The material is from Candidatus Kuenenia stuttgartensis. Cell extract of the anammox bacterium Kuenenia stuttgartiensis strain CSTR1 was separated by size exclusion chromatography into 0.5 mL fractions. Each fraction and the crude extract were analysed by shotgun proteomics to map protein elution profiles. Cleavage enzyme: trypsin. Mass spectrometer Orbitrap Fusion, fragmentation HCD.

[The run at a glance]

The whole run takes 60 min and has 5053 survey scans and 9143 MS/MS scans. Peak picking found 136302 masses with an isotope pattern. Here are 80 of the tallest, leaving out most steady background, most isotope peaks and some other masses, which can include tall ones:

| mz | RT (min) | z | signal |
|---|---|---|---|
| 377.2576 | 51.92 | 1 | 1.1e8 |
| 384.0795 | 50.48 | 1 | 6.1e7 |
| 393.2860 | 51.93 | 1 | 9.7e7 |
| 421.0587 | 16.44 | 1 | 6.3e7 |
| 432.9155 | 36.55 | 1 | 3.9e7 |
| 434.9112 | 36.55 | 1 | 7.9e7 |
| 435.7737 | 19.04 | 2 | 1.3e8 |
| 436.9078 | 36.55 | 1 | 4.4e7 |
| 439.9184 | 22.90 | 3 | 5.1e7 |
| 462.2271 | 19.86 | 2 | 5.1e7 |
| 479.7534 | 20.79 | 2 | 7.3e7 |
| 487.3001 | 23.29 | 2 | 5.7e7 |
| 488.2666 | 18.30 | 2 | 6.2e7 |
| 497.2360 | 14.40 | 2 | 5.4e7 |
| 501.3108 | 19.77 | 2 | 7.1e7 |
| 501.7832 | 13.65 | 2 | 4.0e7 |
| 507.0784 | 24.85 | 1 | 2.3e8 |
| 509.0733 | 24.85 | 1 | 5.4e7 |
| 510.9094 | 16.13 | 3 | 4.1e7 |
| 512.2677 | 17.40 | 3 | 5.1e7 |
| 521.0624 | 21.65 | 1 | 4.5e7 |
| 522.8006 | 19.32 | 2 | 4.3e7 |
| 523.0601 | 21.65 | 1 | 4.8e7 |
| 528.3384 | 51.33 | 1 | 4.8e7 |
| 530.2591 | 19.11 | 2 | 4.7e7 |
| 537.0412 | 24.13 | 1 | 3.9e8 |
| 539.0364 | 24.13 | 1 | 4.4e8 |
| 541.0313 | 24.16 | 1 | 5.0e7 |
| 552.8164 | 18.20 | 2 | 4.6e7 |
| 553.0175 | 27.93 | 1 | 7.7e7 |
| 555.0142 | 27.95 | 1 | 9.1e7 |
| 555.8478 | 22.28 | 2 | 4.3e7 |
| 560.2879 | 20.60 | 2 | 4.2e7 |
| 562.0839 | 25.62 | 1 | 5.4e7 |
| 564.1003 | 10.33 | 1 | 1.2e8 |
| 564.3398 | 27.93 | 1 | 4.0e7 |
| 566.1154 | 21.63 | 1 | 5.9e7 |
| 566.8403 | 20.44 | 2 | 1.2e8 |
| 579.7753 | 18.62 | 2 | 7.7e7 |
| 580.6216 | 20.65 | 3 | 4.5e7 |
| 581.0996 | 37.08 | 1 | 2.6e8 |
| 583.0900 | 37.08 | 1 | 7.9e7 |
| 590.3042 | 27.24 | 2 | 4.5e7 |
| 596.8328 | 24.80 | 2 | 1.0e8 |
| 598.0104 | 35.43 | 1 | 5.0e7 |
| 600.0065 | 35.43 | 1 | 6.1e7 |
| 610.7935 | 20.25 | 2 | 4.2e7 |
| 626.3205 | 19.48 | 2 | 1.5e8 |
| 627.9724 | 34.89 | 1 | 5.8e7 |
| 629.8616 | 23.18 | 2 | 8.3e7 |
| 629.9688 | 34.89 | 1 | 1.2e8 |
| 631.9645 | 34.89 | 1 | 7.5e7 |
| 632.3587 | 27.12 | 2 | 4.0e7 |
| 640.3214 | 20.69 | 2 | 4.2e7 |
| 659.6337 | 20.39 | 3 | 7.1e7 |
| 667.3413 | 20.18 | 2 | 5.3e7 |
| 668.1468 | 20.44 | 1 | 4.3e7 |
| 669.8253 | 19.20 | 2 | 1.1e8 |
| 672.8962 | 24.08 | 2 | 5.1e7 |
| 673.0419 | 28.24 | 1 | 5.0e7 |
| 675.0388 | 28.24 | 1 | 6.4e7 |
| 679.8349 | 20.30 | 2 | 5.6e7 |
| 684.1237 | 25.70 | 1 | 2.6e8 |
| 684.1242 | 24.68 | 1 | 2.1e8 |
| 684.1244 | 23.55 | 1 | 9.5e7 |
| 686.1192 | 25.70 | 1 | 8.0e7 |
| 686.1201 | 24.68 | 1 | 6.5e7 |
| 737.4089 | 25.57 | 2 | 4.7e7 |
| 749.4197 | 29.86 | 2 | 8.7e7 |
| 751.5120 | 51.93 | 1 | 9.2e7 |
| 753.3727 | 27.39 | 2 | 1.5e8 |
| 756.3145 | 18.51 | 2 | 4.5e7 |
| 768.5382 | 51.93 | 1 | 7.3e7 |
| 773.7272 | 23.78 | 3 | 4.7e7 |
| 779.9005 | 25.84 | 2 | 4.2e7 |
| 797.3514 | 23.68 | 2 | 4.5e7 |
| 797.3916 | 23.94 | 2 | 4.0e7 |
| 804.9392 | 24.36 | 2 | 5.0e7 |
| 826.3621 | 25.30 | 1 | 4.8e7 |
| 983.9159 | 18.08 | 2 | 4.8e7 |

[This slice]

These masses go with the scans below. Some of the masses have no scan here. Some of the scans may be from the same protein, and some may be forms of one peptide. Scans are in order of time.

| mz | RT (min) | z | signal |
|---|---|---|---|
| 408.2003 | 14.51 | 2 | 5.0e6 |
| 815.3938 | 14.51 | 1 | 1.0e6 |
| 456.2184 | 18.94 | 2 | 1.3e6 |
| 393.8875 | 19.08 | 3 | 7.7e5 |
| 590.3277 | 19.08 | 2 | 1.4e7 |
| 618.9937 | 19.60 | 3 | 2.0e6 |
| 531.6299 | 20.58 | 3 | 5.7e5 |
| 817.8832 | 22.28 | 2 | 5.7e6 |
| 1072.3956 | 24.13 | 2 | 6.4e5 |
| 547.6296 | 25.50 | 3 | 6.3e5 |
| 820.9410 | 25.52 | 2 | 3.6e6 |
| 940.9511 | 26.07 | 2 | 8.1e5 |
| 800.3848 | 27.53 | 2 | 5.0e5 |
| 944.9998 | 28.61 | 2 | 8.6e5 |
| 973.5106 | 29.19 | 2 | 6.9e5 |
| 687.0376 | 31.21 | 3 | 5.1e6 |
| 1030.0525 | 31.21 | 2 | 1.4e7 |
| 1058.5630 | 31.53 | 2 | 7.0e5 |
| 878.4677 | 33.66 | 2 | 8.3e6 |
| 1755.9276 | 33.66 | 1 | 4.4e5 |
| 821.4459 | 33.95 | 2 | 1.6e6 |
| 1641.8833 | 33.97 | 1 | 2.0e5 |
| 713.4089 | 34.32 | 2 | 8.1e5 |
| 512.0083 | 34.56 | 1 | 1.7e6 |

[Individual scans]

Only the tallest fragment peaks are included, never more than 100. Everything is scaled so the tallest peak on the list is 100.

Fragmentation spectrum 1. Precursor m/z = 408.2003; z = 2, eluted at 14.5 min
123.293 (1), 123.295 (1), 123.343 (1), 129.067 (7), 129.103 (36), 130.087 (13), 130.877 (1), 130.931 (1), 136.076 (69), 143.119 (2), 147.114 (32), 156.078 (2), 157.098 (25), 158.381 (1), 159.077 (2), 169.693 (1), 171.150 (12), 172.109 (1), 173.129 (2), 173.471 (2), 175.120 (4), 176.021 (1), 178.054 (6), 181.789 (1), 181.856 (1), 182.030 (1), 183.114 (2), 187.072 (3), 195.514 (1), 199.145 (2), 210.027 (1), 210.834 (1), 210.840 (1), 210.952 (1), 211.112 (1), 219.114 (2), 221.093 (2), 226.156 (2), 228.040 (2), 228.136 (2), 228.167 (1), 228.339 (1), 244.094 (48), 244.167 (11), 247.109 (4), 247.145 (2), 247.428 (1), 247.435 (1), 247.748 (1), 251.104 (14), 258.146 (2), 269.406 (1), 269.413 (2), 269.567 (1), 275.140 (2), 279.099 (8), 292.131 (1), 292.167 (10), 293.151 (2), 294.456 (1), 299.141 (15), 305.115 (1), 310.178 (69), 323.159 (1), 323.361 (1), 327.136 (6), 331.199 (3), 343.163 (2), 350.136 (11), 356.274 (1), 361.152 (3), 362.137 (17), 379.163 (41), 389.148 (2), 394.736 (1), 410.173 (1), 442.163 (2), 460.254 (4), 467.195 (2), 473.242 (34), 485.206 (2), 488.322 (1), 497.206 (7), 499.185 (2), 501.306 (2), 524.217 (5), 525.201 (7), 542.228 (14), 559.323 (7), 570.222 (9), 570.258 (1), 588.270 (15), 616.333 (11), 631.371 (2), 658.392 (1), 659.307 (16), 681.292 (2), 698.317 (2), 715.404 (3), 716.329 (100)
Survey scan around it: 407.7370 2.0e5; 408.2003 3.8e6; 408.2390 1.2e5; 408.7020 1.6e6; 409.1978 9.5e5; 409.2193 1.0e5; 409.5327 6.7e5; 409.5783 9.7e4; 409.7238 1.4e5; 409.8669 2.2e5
Best match: VGADYYK
Posterior probability: 0.99
Not ruled out: n/a
Peak annotations: int. GA = 129.067 | a2 = 129.103 | y1-NH3 = 130.087 | immonium Y = 136.076 | y1 = 147.114 | b2 = 157.098 | int. AD-CO = 159.077 | int. AD = 187.072 | b3 = 228.136 | int. GAD = 244.094 | int. DY-CO = 251.104 | int. DY = 279.099 | y2-H2O = 292.167 | y2-NH3 = 293.151 | int. YY-CO = 299.141 | y2 = 310.178 | int. YY = 327.136 | b4 = 343.163 | int. ADY = 350.136 | int. DYY = 442.163 | y3 = 473.242 | y4-H2O = 570.258 | y4 = 588.270 | y5 = 659.307 | y6-H2O = 698.317 | y6 = 716.329

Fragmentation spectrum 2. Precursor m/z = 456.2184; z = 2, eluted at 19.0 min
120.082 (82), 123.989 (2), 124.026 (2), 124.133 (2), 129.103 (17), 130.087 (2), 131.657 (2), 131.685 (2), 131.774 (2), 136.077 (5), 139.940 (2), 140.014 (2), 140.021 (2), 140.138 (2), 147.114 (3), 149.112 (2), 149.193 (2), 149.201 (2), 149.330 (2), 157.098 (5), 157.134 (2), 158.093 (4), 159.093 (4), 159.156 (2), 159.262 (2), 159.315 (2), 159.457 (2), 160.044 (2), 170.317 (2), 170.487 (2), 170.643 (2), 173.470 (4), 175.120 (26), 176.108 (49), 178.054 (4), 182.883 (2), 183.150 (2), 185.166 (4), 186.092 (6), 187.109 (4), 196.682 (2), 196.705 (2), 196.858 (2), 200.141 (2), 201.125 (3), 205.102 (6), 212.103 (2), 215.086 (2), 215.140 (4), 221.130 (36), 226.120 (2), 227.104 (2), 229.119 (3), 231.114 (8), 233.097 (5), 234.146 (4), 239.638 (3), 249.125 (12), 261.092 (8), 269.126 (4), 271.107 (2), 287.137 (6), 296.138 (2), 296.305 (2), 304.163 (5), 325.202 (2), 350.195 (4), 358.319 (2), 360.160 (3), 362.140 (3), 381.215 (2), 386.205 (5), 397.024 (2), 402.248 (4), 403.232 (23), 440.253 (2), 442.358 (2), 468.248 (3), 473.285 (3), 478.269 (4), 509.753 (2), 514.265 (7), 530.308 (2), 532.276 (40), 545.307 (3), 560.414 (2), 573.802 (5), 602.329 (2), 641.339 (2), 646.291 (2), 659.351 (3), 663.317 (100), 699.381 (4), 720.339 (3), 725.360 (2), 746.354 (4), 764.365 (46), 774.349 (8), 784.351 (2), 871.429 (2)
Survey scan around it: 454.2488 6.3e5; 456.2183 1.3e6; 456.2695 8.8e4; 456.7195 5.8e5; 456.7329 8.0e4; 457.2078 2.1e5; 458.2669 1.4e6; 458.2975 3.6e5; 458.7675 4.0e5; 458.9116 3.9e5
Best match: FTMEVER
Posterior probability: 0.99
Not ruled out: n/a
Peak annotations: immonium F = 120.082 | y1-NH3 = 158.093 | y1 = 175.120 | int. EV-CO = 201.125 | int. TM-CO = 205.102 | int. TM-H2O = 215.086 | a2 = 221.130 | int. EV = 229.119 | b2-H2O = 231.114 | int. TM = 233.097 | b2 = 249.125 | int. ME = 261.092 | y2-NH3 = 287.137 | y2 = 304.163 | int. MEV = 360.160 | int. TME = 362.140 | y3-NH3 = 386.205 | y3 = 403.232 | y4-H2O = 514.265 | y4 = 532.276 | y5-NH3 = 646.291 | y5 = 663.317 | y6-H2O = 746.354 | y6 = 764.365

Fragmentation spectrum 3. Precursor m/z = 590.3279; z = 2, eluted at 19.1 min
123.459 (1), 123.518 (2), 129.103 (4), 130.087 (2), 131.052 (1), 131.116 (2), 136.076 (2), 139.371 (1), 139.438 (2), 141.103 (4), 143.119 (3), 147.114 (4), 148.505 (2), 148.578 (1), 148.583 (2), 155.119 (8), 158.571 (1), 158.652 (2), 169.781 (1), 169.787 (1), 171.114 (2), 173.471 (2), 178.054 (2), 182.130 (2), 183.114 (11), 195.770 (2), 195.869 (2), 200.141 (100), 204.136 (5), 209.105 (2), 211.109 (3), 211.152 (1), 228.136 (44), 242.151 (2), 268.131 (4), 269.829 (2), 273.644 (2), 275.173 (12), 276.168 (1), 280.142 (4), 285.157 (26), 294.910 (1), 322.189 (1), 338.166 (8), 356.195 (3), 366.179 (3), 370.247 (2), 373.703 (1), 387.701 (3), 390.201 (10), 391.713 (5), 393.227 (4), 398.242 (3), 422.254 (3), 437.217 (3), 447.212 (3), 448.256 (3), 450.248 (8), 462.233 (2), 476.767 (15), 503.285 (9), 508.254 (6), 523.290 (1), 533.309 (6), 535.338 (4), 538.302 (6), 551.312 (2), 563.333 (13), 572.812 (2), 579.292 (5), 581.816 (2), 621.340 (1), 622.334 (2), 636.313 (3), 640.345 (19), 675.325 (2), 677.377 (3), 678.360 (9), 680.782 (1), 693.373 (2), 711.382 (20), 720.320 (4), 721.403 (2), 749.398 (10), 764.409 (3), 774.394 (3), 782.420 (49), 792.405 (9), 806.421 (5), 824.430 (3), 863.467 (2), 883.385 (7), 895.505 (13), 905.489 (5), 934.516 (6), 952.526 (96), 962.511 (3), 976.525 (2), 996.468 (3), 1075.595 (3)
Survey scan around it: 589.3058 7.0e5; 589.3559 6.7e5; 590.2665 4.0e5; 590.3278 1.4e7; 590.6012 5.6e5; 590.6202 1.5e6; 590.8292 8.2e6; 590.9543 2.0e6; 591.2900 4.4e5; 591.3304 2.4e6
Best match: NIGIAAHIDAGK
Posterior probability: 0.99
Not ruled out: n/a
Peak annotations: y1-H2O = 129.103 | y1-NH3 = 130.087 | int. IG-CO = 143.119 | y1 = 147.114 | int. IG = 171.114 | a2 = 200.141 | y2 = 204.136 | int. AH = 209.105 | b2-NH3 = 211.109 | b2 = 228.136 | int. GIA = 242.151 | b3-NH3 = 268.131 | y3 = 275.173 | int. AAH = 280.142 | b3 = 285.157 | int. AHI = 322.189 | y7²⁺ = 356.195 | int. HID = 366.179 | a4 = 370.247 | y4 = 390.201 | y8²⁺ = 391.713 | int. IAAH = 393.227 | b4 = 398.242 | int. AHID = 437.217 | y9²⁺ = 448.256 | y10²⁺ = 476.767 | y5 = 503.285 | b6-NH3 = 523.290 | y11²⁺ = 533.309 | parent-NH3²⁺ = 581.816 | y6-H2O = 622.334 | y6 = 640.345 | b7 = 677.377 | y7-H2O = 693.373 | y7 = 711.382 | y8-H2O = 764.409 | y8 = 782.420 | y9 = 895.505 | b9 = 905.489 | y10-H2O = 934.516 | y10 = 952.526 | b10 = 976.525
Looks chimeric with: HTAHVEVIYEEGETR (3+), giving y2 = 276.168 | b4 = 447.212 | y4 = 462.233 | b6 = 675.325 | y6 = 720.320 | b7 = 774.394 | y7 = 883.385 | y8 = 996.468

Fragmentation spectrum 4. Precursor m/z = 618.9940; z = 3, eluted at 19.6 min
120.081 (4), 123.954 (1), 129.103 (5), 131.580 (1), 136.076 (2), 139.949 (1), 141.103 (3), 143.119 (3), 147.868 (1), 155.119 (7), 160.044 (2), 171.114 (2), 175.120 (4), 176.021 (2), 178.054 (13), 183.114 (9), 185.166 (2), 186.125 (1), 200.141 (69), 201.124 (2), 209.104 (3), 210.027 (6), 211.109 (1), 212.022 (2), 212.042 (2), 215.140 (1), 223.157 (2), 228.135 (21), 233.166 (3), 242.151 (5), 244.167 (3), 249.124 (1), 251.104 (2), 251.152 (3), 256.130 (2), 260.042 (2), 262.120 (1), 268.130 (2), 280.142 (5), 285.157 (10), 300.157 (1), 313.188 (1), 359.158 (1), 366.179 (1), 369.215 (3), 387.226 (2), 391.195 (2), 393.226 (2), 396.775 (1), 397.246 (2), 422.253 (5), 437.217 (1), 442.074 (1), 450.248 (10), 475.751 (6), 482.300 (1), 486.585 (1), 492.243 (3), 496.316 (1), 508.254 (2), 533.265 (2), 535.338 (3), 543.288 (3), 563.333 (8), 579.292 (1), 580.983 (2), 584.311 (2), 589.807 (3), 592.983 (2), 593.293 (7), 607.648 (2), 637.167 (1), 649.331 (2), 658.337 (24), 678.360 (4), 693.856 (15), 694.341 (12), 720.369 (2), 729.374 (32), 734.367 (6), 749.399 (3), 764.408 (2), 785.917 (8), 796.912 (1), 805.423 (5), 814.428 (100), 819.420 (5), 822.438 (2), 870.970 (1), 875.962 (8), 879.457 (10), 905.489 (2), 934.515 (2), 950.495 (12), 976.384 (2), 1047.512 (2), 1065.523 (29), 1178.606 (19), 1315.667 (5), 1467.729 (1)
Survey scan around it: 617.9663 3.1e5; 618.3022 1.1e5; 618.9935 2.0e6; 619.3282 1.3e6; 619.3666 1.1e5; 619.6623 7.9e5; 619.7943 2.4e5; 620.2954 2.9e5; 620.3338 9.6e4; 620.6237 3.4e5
Relative to scan 3, this peptide measures about 675.32 Da heavier. Shared peaks include scan 3's b2, b3 and b9. Moved by the same mass: scan 3's y1 to 822.438 (y7 here), y2 to 879.457 (y8 here), y3 to 950.495 (y9 here), y4 to 1065.523 (y10 here), y5 to 1178.606 (y11 here).
Best match: NIGIAAHIDAGKTTTSER
Posterior probability: 0.99
Not ruled out: n/a
Peak annotations: int. IG-CO = 143.119 | int. IG = 171.114 | y1 = 175.120 | int. GK = 186.125 | a2 = 200.141 | int. AH = 209.104 | b2-NH3 = 211.109 | int. HI-CO = 223.157 | b2 = 228.135 | int. GIA = 242.151 | int. HI = 251.152 | b3-NH3 = 268.130 | int. AAH = 280.142 | b3 = 285.157 | int. IDA = 300.157 | int. GIAA = 313.188 | int. HID = 366.179 | y3 = 391.195 | int. IAAH = 393.226 | int. AHID = 437.217 | y9²⁺ = 475.751 | y4 = 492.243 | y10²⁺ = 533.265 | y16³⁺ = 543.288 | y17³⁺ = 580.983 | y11²⁺ = 589.807 | y5 = 593.293 | y12-H2O²⁺ = 649.331 | y12²⁺ = 658.337 | y13²⁺ = 693.856 | y6 = 694.341 | y14-H2O²⁺ = 720.369 | y14²⁺ = 729.374 | y15²⁺ = 785.917 | y16-H2O²⁺ = 805.423 | y16²⁺ = 814.428 | y7 = 822.438 | y17²⁺ = 870.970 | y8 = 879.457 | b9 = 905.489 | y9 = 950.495 | y10-H2O = 1047.512 | y10 = 1065.523 | y11 = 1178.606 | y12 = 1315.667

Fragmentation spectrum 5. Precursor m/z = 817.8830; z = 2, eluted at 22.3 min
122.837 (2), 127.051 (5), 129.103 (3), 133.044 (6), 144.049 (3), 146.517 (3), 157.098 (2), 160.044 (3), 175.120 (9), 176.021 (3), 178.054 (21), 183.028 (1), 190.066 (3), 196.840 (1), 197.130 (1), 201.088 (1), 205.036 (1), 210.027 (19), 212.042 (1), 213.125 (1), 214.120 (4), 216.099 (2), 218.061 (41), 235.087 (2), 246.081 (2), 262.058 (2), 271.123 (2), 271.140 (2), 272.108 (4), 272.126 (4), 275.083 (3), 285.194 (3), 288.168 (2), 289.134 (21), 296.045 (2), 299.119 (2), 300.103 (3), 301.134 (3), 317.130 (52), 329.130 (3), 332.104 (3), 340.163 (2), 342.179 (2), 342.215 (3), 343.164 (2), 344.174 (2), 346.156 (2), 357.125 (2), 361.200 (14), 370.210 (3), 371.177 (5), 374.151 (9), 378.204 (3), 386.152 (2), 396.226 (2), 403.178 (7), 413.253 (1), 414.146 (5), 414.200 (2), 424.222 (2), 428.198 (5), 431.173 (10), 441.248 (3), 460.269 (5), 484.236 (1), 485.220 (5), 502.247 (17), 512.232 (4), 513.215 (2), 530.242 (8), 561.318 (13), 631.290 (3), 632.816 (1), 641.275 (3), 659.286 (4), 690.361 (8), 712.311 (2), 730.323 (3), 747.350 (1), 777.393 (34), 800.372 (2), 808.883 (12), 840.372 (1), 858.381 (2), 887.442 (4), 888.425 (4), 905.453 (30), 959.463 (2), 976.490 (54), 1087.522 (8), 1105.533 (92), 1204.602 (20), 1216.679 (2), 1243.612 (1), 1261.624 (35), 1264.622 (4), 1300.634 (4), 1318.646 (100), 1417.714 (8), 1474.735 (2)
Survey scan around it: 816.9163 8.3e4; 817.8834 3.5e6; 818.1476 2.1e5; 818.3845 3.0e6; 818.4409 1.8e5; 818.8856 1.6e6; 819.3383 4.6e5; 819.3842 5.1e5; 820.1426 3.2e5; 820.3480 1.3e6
Best match: C(cam)GVGGVEAQSETVWR
Posterior probability: 0.99
Not ruled out: n/a
Peak annotations: int. GV-CO = 129.103 | a1 = 133.044 | int. GV = 157.098 | y1 = 175.120 | a2 = 190.066 | int. EA = 201.088 | int. GVG = 214.120 | int. QS = 216.099 | b2 = 218.061 | int. GVGG = 271.140 | a3 = 289.134 | b3-H2O = 299.119 | b3 = 317.130 | int. GGVE = 343.164 | y2-NH3 = 344.174 | a4 = 346.156 | y2 = 361.200 | b4 = 374.151 | a5 = 403.178 | b5 = 431.173 | y3 = 460.269 | a6 = 502.247 | b6-H2O = 512.232 | b6 = 530.242 | y4 = 561.318 | a7 = 631.290 | b7-H2O = 641.275 | b7 = 659.286 | y5 = 690.361 | b8-H2O = 712.311 | b8 = 730.323 | y6 = 777.393 | parent-H2O²⁺ = 808.883 | b9-H2O = 840.372 | b9 = 858.381 | y7-H2O = 887.442 | y7-NH3 = 888.425 | y7 = 905.453 | y8-NH3 = 959.463 | y8 = 976.490 | y9-H2O = 1087.522 | y9 = 1105.533 | y10 = 1204.602 | y11-H2O = 1243.612 | y11 = 1261.624 | y12-H2O = 1300.634 | y12 = 1318.646 | y13 = 1417.714 | y14 = 1474.735

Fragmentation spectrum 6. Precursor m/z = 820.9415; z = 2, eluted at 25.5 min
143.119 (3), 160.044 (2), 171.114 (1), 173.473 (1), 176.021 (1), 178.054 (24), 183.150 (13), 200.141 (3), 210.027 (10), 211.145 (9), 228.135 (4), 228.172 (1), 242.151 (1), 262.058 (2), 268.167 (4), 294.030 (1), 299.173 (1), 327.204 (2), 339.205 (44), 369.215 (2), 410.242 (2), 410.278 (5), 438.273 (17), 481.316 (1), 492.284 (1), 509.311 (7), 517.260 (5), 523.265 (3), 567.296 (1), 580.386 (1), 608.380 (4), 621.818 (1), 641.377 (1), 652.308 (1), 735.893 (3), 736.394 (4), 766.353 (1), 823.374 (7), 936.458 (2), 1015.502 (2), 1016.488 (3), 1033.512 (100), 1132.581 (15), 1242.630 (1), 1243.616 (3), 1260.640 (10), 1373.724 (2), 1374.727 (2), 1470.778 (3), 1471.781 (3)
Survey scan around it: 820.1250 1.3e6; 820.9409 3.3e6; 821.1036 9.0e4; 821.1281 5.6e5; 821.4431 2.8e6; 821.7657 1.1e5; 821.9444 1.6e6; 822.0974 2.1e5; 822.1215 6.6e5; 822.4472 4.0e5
Best match: AVPIQVPIGNESNFR
Posterior probability: 0.99
Not ruled out: n/a
Peak annotations: a2 = 143.119 | b2 = 171.114 | int. PI-CO = 183.150 | int. QV-CO = 200.141 | int. PI = 211.145 | int. QV = 228.135 | int. IQ = 242.151 | b3 = 268.167 | int. PIQ = 339.205 | int. VPIQ = 438.273 | a5 = 481.316 | b5-NH3 = 492.284 | b5 = 509.311 | y9²⁺ = 517.260 | y4 = 523.265 | a6 = 580.386 | b6 = 608.380 | y11-H2O²⁺ = 621.818 | y5 = 652.308 | y13²⁺ = 735.893 | y13²⁺ 13C = 736.394 | y6 = 766.353 | y7 = 823.374 | y8 = 936.458 | y9-H2O = 1015.502 | y9-NH3 = 1016.488 | y9 = 1033.512 | y10 = 1132.581 | y11-H2O = 1242.630 | y11-NH3 = 1243.616 | y11 = 1260.640 | y12 = 1373.724 | y12 13C = 1374.727 | y13 = 1470.778 | y13 13C = 1471.781

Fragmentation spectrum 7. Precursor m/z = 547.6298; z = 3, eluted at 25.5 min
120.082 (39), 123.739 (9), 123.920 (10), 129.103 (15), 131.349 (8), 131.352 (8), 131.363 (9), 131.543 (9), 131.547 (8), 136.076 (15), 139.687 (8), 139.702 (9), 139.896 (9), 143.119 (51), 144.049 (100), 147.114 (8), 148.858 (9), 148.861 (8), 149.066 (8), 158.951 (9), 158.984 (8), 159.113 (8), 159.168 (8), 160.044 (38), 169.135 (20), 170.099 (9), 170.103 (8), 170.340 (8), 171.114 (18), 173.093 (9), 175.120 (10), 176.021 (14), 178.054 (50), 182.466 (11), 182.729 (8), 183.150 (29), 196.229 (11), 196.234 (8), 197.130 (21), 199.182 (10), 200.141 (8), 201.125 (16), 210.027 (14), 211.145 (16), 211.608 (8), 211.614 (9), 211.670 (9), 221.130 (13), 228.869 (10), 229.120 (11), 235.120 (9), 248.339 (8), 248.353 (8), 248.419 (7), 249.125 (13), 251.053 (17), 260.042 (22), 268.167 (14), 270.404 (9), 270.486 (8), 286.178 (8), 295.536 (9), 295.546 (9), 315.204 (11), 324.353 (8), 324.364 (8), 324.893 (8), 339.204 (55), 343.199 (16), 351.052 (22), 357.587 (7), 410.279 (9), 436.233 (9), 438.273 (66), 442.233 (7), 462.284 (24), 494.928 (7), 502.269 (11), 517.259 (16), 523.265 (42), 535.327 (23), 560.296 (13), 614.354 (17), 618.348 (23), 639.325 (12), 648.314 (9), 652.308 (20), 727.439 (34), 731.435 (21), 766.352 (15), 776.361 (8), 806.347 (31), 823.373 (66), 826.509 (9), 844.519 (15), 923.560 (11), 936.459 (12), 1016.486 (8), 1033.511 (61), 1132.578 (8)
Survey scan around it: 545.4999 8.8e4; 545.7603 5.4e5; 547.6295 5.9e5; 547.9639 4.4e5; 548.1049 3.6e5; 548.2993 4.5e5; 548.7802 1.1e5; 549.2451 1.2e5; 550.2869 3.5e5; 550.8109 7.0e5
Same neutral mass as scan 6, at another charge and at about the same time. The peaks in common include that scan's y4, y5, y6, y7, y8, y9, y9²⁺ and y10.
Best match: AVPIQVPIGNESNFR
Posterior probability: 0.99
Not ruled out: n/a
Peak annotations: immonium F = 120.082 | a2 = 143.119 | b2 = 171.114 | y1 = 175.120 | b3 = 268.167 | int. PIQ = 339.204 | y3 = 436.233 | int. VPIQ = 438.273 | y9²⁺ = 517.259 | y4 = 523.265 | int. PIQVP = 535.327 | y5 = 652.308 | y6 = 766.352 | y7-NH3 = 806.347 | y7 = 823.373 | y8 = 936.459 | y9-NH3 = 1016.486 | y9 = 1033.511 | y10 = 1132.578

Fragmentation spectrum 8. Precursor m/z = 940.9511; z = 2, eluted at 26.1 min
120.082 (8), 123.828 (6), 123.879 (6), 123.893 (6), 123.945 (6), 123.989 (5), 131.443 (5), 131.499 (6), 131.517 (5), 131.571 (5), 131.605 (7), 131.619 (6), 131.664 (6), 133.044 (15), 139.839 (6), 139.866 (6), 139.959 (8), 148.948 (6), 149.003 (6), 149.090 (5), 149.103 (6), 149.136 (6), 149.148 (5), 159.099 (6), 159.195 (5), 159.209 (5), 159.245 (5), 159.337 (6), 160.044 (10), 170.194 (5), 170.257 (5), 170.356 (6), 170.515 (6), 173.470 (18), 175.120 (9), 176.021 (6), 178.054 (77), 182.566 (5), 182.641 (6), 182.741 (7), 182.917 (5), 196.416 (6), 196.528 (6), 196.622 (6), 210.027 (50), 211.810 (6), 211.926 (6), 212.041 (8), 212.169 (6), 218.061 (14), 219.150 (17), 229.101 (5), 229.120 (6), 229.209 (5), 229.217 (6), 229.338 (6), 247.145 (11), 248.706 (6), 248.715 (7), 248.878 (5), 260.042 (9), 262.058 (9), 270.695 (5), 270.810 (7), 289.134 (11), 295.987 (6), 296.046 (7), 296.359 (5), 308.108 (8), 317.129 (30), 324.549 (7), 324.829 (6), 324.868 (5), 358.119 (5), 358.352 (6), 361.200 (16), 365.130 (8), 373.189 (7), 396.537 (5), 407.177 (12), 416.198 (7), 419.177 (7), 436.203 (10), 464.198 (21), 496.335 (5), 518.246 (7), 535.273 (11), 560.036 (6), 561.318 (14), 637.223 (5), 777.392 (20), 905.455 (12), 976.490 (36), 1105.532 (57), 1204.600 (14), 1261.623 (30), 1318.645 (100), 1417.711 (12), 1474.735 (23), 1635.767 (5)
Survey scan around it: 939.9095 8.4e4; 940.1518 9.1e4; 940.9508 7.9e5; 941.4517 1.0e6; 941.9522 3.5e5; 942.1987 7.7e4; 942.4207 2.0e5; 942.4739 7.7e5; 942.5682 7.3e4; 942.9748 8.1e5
Relative to scan 5, the neutral mass is about 246.14 Da heavier. Recurring here: scan 5's y7, y8, y9, y10, y11, y12, y13 and y14. Shifted by that mass: scan 5's b2 to 464.198 (b4 here).
Best match: VFC(cam)GVGGVEAQSETVWR
Posterior probability: 0.99
Not ruled out: n/a
Peak annotations: immonium F = 120.082 | immonium C(cam) = 133.044 | y1 = 175.120 | a2 = 219.150 | b2 = 247.145 | int. C(cam)GV = 317.129 | y2 = 361.200 | int. FC(cam)G = 365.130 | b3 = 407.177 | a4 = 436.203 | b4 = 464.198 | y4 = 561.318 | y6 = 777.392 | y7 = 905.455 | y8 = 976.490 | y9 = 1105.532 | y10 = 1204.600 | y11 = 1261.623 | y12 = 1318.645 | y13 = 1417.711 | y14 = 1474.735

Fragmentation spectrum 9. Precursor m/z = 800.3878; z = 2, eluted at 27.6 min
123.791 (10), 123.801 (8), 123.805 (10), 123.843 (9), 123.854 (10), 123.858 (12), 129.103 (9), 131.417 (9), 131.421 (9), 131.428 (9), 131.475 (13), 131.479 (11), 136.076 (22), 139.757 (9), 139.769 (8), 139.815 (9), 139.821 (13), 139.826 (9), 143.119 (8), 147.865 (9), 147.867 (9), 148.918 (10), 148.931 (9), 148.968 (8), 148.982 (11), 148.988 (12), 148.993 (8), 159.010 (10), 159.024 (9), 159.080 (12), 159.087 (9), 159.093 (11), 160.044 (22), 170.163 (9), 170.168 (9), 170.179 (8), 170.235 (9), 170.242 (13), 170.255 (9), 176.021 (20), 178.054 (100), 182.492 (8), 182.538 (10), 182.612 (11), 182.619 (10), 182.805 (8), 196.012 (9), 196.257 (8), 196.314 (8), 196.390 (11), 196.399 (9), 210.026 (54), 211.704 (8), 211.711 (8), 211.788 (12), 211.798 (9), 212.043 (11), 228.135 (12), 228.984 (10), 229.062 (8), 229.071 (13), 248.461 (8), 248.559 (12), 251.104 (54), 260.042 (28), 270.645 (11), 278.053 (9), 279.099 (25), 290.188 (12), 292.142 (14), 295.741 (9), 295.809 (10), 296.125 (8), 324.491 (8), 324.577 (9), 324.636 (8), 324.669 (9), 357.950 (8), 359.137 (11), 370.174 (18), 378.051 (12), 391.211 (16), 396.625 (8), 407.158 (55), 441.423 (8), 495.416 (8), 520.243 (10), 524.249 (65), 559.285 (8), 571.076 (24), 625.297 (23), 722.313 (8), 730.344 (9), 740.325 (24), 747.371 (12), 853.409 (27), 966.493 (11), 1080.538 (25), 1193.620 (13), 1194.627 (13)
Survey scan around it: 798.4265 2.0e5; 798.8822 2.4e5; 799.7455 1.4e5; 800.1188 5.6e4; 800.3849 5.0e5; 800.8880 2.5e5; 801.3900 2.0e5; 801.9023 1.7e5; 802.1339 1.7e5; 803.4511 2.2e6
Best match: DYQINLIDTPGHVD
Posterior probability: 0.99
Not ruled out: n/a
Peak annotations: immonium Y = 136.076 | a2 = 251.104 | b2 = 279.099 | int. PGH = 292.142 | y3 = 370.174 | int. PGHV = 391.211 | b3 = 407.158 | b4 = 520.243 | y5 = 524.249 | y6 = 625.297 | y7-H2O = 722.313 | b6-NH3 = 730.344 | y7 = 740.325 | b6 = 747.371 | y8 = 853.409 | y9 = 966.493 | y10 = 1080.538 | y11 = 1193.620 | y11 13C = 1194.627

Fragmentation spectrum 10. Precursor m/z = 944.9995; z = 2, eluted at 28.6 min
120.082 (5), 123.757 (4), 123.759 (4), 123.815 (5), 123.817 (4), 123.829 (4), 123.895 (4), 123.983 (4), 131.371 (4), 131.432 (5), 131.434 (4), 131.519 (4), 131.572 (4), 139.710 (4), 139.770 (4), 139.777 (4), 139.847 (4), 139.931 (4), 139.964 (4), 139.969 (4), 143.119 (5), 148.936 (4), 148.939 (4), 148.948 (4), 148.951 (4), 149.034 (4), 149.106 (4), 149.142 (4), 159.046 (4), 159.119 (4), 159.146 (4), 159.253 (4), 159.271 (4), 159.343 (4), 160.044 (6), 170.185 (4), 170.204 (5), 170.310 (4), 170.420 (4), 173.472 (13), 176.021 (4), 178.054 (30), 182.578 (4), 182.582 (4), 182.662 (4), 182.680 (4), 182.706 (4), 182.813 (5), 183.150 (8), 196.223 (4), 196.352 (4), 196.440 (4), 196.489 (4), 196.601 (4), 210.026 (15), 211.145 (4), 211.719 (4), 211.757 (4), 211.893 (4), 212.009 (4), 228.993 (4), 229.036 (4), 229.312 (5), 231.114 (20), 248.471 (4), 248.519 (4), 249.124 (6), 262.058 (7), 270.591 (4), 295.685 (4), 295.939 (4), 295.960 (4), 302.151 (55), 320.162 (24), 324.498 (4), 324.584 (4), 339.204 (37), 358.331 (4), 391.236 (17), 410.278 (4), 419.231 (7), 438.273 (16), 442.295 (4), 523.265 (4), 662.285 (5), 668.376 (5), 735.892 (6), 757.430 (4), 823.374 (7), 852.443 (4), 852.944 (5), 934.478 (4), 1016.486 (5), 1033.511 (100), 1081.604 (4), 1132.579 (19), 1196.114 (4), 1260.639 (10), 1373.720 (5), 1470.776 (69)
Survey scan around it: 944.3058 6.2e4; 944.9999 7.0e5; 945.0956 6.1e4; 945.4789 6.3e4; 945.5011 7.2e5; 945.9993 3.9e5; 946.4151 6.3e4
Relative to scan 6, this peptide measures about 248.12 Da heavier. Recurring here: scan 6's y4, y7, y9, y10, y11, y12, y13 and y13²⁺. Moved by the same mass: that scan's b2 to 419.231 (b4 here), b5 to 757.430 (b7 here).
Best match: FTAVPIQVPIGNESNFR
Posterior probability: 0.99
Not ruled out: n/a
Peak annotations: immonium F = 120.082 | int. PI-CO = 183.150 | int. PI = 211.145 | b2-H2O = 231.114 | b2 = 249.124 | b3-H2O = 302.151 | b3 = 320.162 | int. PIQ = 339.204 | a4 = 391.236 | b4 = 419.231 | int. VPIQ = 438.273 | y4 = 523.265 | y13²⁺ = 735.892 | b7 = 757.430 | y7 = 823.374 | y9-NH3 = 1016.486 | y9 = 1033.511 | y10 = 1132.579 | y11 = 1260.639 | y12 = 1373.720 | y13 = 1470.776

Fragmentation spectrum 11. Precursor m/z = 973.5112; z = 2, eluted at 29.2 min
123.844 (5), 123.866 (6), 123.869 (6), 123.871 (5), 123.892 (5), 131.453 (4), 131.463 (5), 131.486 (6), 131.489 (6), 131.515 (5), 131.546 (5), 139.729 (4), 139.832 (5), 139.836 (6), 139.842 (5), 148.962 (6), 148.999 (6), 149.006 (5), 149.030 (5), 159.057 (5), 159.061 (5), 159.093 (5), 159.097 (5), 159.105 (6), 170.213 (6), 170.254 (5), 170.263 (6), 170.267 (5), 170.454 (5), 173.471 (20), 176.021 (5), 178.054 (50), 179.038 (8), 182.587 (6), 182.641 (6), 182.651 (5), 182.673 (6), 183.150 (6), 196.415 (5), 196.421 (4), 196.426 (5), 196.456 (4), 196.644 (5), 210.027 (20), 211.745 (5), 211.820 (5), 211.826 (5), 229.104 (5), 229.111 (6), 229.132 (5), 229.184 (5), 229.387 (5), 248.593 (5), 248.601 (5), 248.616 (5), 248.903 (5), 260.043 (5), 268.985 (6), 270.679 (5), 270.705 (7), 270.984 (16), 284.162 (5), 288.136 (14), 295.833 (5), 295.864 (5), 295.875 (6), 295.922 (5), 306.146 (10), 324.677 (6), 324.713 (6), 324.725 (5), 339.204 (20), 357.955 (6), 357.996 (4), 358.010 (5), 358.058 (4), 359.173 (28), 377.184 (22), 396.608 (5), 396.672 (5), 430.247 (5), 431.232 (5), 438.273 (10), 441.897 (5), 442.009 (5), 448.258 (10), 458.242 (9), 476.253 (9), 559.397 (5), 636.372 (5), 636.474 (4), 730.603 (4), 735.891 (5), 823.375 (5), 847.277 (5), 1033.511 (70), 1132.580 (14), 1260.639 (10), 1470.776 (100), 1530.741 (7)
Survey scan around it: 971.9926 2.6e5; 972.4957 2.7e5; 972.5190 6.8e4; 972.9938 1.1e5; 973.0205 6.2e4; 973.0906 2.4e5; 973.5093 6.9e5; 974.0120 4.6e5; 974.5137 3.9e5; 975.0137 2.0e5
Compared with scan 10, this peptide measures about 57.02 Da heavier. Recurring here: scan 10's y7, y9, y10, y11, y13 and y13²⁺. Shifted by that mass: scan 10's b2 to 306.146 (b3 here), b3 to 377.184 (b4 here), b4 to 476.253 (b5 here).
Best match: GFTAVPIQVPIGNESNFR
Posterior probability: 0.90
Not ruled out: n/a
Peak annotations: b3-H2O = 288.136 | b3 = 306.146 | int. PIQ = 339.204 | b4-H2O = 359.173 | b4 = 377.184 | int. VPIQ = 438.273 | a5 = 448.258 | b5-H2O = 458.242 | b5 = 476.253 | y13²⁺ = 735.891 | y7 = 823.375 | y9 = 1033.511 | y10 = 1132.580 | y11 = 1260.639 | y13 = 1470.776

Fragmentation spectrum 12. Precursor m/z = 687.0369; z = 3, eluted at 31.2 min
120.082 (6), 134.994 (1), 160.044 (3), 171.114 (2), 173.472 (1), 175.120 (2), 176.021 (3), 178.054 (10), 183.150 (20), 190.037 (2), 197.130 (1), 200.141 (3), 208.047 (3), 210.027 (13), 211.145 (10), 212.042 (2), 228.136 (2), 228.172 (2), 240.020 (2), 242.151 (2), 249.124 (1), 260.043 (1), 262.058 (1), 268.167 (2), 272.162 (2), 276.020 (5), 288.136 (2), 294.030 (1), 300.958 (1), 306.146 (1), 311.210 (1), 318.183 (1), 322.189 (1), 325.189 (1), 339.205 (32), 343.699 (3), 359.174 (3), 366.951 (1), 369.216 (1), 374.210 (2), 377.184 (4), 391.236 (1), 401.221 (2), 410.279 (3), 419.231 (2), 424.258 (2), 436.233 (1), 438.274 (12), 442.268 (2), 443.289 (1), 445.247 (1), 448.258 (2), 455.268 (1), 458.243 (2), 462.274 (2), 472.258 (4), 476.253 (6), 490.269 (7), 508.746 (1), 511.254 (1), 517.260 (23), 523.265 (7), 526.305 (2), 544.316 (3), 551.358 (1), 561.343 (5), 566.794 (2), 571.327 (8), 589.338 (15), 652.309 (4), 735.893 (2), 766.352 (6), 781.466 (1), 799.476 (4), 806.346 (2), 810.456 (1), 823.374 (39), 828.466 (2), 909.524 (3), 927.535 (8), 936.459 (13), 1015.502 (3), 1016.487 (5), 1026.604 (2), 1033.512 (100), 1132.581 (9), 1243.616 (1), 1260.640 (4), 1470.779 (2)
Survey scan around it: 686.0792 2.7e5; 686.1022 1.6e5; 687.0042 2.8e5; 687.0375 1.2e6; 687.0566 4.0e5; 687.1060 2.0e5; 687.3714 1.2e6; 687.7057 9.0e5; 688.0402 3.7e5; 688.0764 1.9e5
Relative to scan 11, the neutral mass is about 113.08 Da heavier. The peaks in common include that scan's y7, y9, y10, y11, y13 and y13²⁺. Shifted by that mass: scan 11's b3 to 419.231 (b4 here), b4 to 490.269 (b5 here), b5 to 589.338 (b6 here).
Best match: LGFTAVPIQVPIGNESNFR
Posterior probability: 0.99
Not ruled out: n/a
Peak annotations: immonium F = 120.082 | b2 = 171.114 | y1 = 175.120 | int. PI-CO = 183.150 | int. VP = 197.130 | int. QV-CO = 200.141 | int. PI = 211.145 | int. QV = 228.136 | int. IQ = 242.151 | int. FT = 249.124 | int. AVP = 268.167 | int. TAV = 272.162 | int. GFT-H2O = 288.136 | int. GFT = 306.146 | b3 = 318.183 | y2 = 322.189 | int. QVP = 325.189 | int. PIQ = 339.205 | int. TAVP = 369.216 | int. GFTA = 377.184 | a4 = 391.236 | b4-H2O = 401.221 | b4 = 419.231 | y3 = 436.233 | int. VPIQ = 438.274 | a5 = 462.274 | b5-H2O = 472.258 | b5 = 490.269 | y9-NH3²⁺ = 508.746 | int. PIGNE = 511.254 | y9²⁺ = 517.260 | y4 = 523.265 | a6 = 561.343 | y10²⁺ = 566.794 | b6-H2O = 571.327 | b6 = 589.338 | y5 = 652.309 | y13²⁺ = 735.893 | y6 = 766.352 | b8-H2O = 781.466 | b8 = 799.476 | y7-NH3 = 806.346 | y7 = 823.374 | b9-H2O = 909.524 | b9 = 927.535 | y8 = 936.459 | y9-H2O = 1015.502 | y9-NH3 = 1016.487 | b10 = 1026.604 | y9 = 1033.512 | y10 = 1132.581 | y11-NH3 = 1243.616 | y11 = 1260.640 | y13 = 1470.779

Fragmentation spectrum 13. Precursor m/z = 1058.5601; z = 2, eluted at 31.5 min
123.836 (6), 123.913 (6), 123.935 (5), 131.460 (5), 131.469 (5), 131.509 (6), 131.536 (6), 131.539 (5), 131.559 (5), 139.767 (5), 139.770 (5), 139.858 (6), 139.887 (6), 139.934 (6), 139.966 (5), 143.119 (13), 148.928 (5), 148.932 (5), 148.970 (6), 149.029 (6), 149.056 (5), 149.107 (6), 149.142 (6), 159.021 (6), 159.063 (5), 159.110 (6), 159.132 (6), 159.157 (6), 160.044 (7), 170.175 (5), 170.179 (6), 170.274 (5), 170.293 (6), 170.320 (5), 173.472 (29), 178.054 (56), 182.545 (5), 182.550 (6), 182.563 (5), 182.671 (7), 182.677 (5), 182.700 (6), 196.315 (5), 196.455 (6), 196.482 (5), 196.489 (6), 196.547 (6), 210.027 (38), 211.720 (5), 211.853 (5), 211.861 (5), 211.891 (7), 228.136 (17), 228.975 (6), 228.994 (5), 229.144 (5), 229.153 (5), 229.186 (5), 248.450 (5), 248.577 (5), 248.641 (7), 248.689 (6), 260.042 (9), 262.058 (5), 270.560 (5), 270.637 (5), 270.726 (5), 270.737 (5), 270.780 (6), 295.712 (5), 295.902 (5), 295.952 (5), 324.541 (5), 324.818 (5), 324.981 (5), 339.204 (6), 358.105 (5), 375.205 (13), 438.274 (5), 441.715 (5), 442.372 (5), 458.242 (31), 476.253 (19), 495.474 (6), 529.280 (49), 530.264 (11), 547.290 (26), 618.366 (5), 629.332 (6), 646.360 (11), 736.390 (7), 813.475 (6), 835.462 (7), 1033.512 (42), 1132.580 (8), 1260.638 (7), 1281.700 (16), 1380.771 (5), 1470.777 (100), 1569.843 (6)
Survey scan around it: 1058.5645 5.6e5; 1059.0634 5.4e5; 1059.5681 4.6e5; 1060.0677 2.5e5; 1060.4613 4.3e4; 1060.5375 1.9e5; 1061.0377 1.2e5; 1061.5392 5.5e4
Best match: (cam)-LGFTAVPIQVPIGNESNFR
Posterior probability: 0.40
Not ruled out: n/a
Peak annotations: a1 = 143.119 | b2 = 228.136 | int. PIQ = 339.204 | b3 = 375.205 | int. VPIQ = 438.274 | b4-H2O = 458.242 | b4 = 476.253 | b5-H2O = 529.280 | b5 = 547.290 | a6 = 618.366 | b6 = 646.360 | y9 = 1033.512 | y10 = 1132.580 | y11 = 1260.638 | y13 = 1470.777 | y14 = 1569.843

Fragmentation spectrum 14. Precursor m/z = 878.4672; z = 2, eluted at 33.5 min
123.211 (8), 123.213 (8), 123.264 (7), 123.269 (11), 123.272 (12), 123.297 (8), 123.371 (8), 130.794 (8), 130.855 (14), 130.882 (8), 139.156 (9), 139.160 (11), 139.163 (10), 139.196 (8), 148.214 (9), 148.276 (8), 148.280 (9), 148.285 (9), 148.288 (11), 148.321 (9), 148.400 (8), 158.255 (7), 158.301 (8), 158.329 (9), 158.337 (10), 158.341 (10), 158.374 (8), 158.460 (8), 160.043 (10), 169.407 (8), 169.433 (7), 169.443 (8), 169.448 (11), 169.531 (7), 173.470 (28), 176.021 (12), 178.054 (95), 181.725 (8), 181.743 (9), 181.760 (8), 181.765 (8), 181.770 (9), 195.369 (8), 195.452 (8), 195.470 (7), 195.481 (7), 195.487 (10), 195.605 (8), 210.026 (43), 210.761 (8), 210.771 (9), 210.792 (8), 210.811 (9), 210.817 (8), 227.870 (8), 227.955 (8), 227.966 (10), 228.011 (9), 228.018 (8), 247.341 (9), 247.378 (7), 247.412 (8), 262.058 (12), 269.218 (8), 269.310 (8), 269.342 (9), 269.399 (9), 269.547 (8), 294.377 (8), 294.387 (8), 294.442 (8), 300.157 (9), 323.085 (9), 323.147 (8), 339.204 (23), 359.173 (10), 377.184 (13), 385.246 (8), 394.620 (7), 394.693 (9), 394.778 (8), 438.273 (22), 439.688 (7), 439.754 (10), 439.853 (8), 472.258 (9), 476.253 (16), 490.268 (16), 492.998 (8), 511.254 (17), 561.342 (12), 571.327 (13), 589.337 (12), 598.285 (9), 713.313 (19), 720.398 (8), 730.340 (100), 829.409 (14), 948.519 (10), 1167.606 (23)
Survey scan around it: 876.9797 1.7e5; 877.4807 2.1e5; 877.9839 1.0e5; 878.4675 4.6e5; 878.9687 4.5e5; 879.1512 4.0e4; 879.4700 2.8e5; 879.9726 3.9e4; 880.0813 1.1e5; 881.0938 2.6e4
Relative to scan 12, this peptide measures about 303.17 Da lighter. The peaks in common include that scan's b5 and b6. Moved by the same mass: scan 12's y9 to 730.340 (y7 here), y10 to 829.409 (y8 here), y13 to 1167.606 (y11 here).
Best match: LGFTAVPIQVPIGNESN
Posterior probability: 0.85
Not ruled out: n/a
Peak annotations: b5-H2O = 472.258 | b5 = 490.268 | a6 = 561.342 | b6-H2O = 571.327 | b6 = 589.337 | y7-NH3 = 713.313 | y7 = 730.340 | y8 = 829.409 | y11 = 1167.606

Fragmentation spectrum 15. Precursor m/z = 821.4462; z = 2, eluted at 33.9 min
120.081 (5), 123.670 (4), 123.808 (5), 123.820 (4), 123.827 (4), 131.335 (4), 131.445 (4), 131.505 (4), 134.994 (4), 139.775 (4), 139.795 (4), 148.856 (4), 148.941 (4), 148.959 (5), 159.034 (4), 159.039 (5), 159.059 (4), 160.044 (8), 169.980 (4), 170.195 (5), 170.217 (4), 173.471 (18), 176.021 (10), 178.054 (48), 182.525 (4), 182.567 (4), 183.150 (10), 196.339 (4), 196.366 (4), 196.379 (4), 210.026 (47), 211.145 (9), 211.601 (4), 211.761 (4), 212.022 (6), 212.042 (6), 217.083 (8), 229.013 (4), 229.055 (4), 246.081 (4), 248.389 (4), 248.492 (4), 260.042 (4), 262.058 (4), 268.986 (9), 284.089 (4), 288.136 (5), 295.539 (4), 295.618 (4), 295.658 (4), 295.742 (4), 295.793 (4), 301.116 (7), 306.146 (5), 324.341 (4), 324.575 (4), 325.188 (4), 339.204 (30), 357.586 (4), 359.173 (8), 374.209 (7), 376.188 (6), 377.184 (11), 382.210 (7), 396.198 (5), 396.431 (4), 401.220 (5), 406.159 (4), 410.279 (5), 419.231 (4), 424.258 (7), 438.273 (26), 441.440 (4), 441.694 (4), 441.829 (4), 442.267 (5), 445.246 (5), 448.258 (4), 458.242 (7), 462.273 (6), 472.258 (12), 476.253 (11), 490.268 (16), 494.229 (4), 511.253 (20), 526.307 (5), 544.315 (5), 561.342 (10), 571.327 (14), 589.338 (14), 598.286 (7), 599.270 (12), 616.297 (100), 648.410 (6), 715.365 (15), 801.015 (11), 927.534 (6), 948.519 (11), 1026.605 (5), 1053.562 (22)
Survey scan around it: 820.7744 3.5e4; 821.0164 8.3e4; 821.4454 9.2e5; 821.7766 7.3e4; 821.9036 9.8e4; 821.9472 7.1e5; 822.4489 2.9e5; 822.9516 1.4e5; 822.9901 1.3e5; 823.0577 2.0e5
Relative to scan 14, this peptide measures about 114.04 Da lighter. Recurring here: scan 14's b5 and b6. Shifted by that mass: scan 14's y7 to 616.297 (y6 here), y8 to 715.365 (y7 here), y11 to 1053.562 (y10 here).
Best match: LGFTAVPIQVPIGNES
Posterior probability: 0.90
Not ruled out: n/a
Peak annotations: immonium F = 120.081 | y2-H2O = 217.083 | int. GFT-H2O = 288.136 | int. GNE = 301.116 | int. GFT = 306.146 | int. QVP = 325.188 | int. PIQ = 339.204 | int. GFTA = 377.184 | int. PIGN = 382.210 | b4-H2O = 401.220 | y4 = 406.159 | b4 = 419.231 | int. VPIQ = 438.273 | a5 = 462.273 | b5-H2O = 472.258 | b5 = 490.268 | int. PIGNE = 511.253 | a6 = 561.342 | b6-H2O = 571.327 | b6 = 589.338 | y6-H2O = 598.286 | y6-NH3 = 599.270 | y6 = 616.297 | int. PIQVPI = 648.410 | y7 = 715.365 | b9 = 927.534 | b10 = 1026.605 | y10 = 1053.562

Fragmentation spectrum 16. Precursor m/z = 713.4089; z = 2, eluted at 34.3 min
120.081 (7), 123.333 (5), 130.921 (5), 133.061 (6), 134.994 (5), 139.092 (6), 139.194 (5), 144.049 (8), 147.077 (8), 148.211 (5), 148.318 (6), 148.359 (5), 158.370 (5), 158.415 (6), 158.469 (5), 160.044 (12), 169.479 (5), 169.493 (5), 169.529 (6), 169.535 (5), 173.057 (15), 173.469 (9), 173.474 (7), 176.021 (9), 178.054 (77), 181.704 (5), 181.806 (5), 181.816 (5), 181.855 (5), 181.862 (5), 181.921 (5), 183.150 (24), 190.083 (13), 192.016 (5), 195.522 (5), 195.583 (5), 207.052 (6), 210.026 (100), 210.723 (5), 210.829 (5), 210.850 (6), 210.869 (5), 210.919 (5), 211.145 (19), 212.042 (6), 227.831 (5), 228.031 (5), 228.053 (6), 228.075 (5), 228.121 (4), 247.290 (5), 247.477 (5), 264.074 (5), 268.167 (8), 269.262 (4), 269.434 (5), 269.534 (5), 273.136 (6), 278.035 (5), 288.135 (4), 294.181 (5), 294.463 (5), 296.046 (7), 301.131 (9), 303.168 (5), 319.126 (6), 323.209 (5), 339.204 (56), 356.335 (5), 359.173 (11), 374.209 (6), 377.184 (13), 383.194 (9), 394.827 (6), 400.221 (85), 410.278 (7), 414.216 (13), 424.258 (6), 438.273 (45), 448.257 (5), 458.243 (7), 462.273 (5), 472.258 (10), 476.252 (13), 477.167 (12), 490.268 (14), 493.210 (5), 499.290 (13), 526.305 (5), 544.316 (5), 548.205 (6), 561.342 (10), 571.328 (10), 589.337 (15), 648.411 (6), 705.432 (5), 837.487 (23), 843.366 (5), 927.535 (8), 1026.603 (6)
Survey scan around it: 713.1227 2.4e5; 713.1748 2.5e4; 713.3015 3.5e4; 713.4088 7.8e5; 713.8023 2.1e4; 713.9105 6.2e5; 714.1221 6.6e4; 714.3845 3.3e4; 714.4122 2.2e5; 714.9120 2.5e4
Compared with scan 15, this peptide measures about 216.07 Da lighter. The peaks in common include that scan's b5, b6, b9 and b10. Shifted by that mass: that scan's y4 to 190.083 (y2 here), y6 to 400.221 (y4 here), y7 to 499.290 (y5 here), y10 to 837.487 (y8 here).
Best match: LGFTAVPIQVPIGN
Posterior probability: 0.99
Not ruled out: n/a
Peak annotations: immonium F = 120.081 | y1 = 133.061 | y2-NH3 = 173.057 | y2 = 190.083 | int. AVP = 268.167 | y3 = 303.168 | int. PIQ = 339.204 | int. GFTA = 377.184 | y4-NH3 = 383.194 | y4 = 400.221 | int. VPIQ = 438.273 | a5 = 462.273 | b5-H2O = 472.258 | b5 = 490.268 | y5 = 499.290 | a6 = 561.342 | b6-H2O = 571.328 | b6 = 589.337 | int. PIQVPI = 648.411 | y8 = 837.487 | b9 = 927.535 | b10 = 1026.603

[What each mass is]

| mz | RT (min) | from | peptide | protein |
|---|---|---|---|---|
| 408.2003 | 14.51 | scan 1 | VGADYYK | fusA |
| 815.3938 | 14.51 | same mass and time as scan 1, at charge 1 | VGADYYK | fusA |
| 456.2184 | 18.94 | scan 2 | FTMEVER | fusA |
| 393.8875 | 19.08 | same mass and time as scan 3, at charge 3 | NIGIAAHIDAGK | fusA |
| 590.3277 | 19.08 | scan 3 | NIGIAAHIDAGK | fusA |
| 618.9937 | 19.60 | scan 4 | NIGIAAHIDAGKTTTSER | fusA |
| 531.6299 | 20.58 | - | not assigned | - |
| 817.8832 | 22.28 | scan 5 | C(cam)GVGGVEAQSETVWR | fusA |
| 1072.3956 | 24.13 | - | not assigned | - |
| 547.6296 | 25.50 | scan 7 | AVPIQVPIGNESNFR | fusA |
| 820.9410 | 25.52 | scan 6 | AVPIQVPIGNESNFR | fusA |
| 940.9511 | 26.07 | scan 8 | VFC(cam)GVGGVEAQSETVWR | fusA |
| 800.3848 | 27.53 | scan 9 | DYQINLIDTPGHVD | fusA |
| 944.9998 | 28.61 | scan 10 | FTAVPIQVPIGNESNFR | fusA |
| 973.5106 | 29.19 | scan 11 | GFTAVPIQVPIGNESNFR | fusA |
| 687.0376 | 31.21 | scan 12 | LGFTAVPIQVPIGNESNFR | fusA |
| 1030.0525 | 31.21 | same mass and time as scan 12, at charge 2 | LGFTAVPIQVPIGNESNFR | fusA |
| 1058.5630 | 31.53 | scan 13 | (cam)-LGFTAVPIQVPIGNESNFR (only a guess) | fusA, if the peptide is right |
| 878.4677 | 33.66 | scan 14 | LGFTAVPIQVPIGNESN | fusA |
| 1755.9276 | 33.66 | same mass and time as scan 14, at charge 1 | LGFTAVPIQVPIGNESN | fusA |
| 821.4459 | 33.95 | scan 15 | LGFTAVPIQVPIGNES | fusA |
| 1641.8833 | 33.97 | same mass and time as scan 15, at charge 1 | LGFTAVPIQVPIGNES | fusA |
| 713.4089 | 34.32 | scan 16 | LGFTAVPIQVPIGN | fusA |
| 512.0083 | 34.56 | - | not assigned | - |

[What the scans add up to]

- Scans 1, 2, 3, 4, 5, 6, 7, 8, 9, 10, 11, 12, 14, 15 and 16: 14 peptides of Elongation factor G (fusA, Q1Q141, Kuenenia stuttgartiensis). These scans cover residues 8-25, 70-90, 101-117, 136-142 and 151-169 of its 685 residues. Scan 13 may belong here too.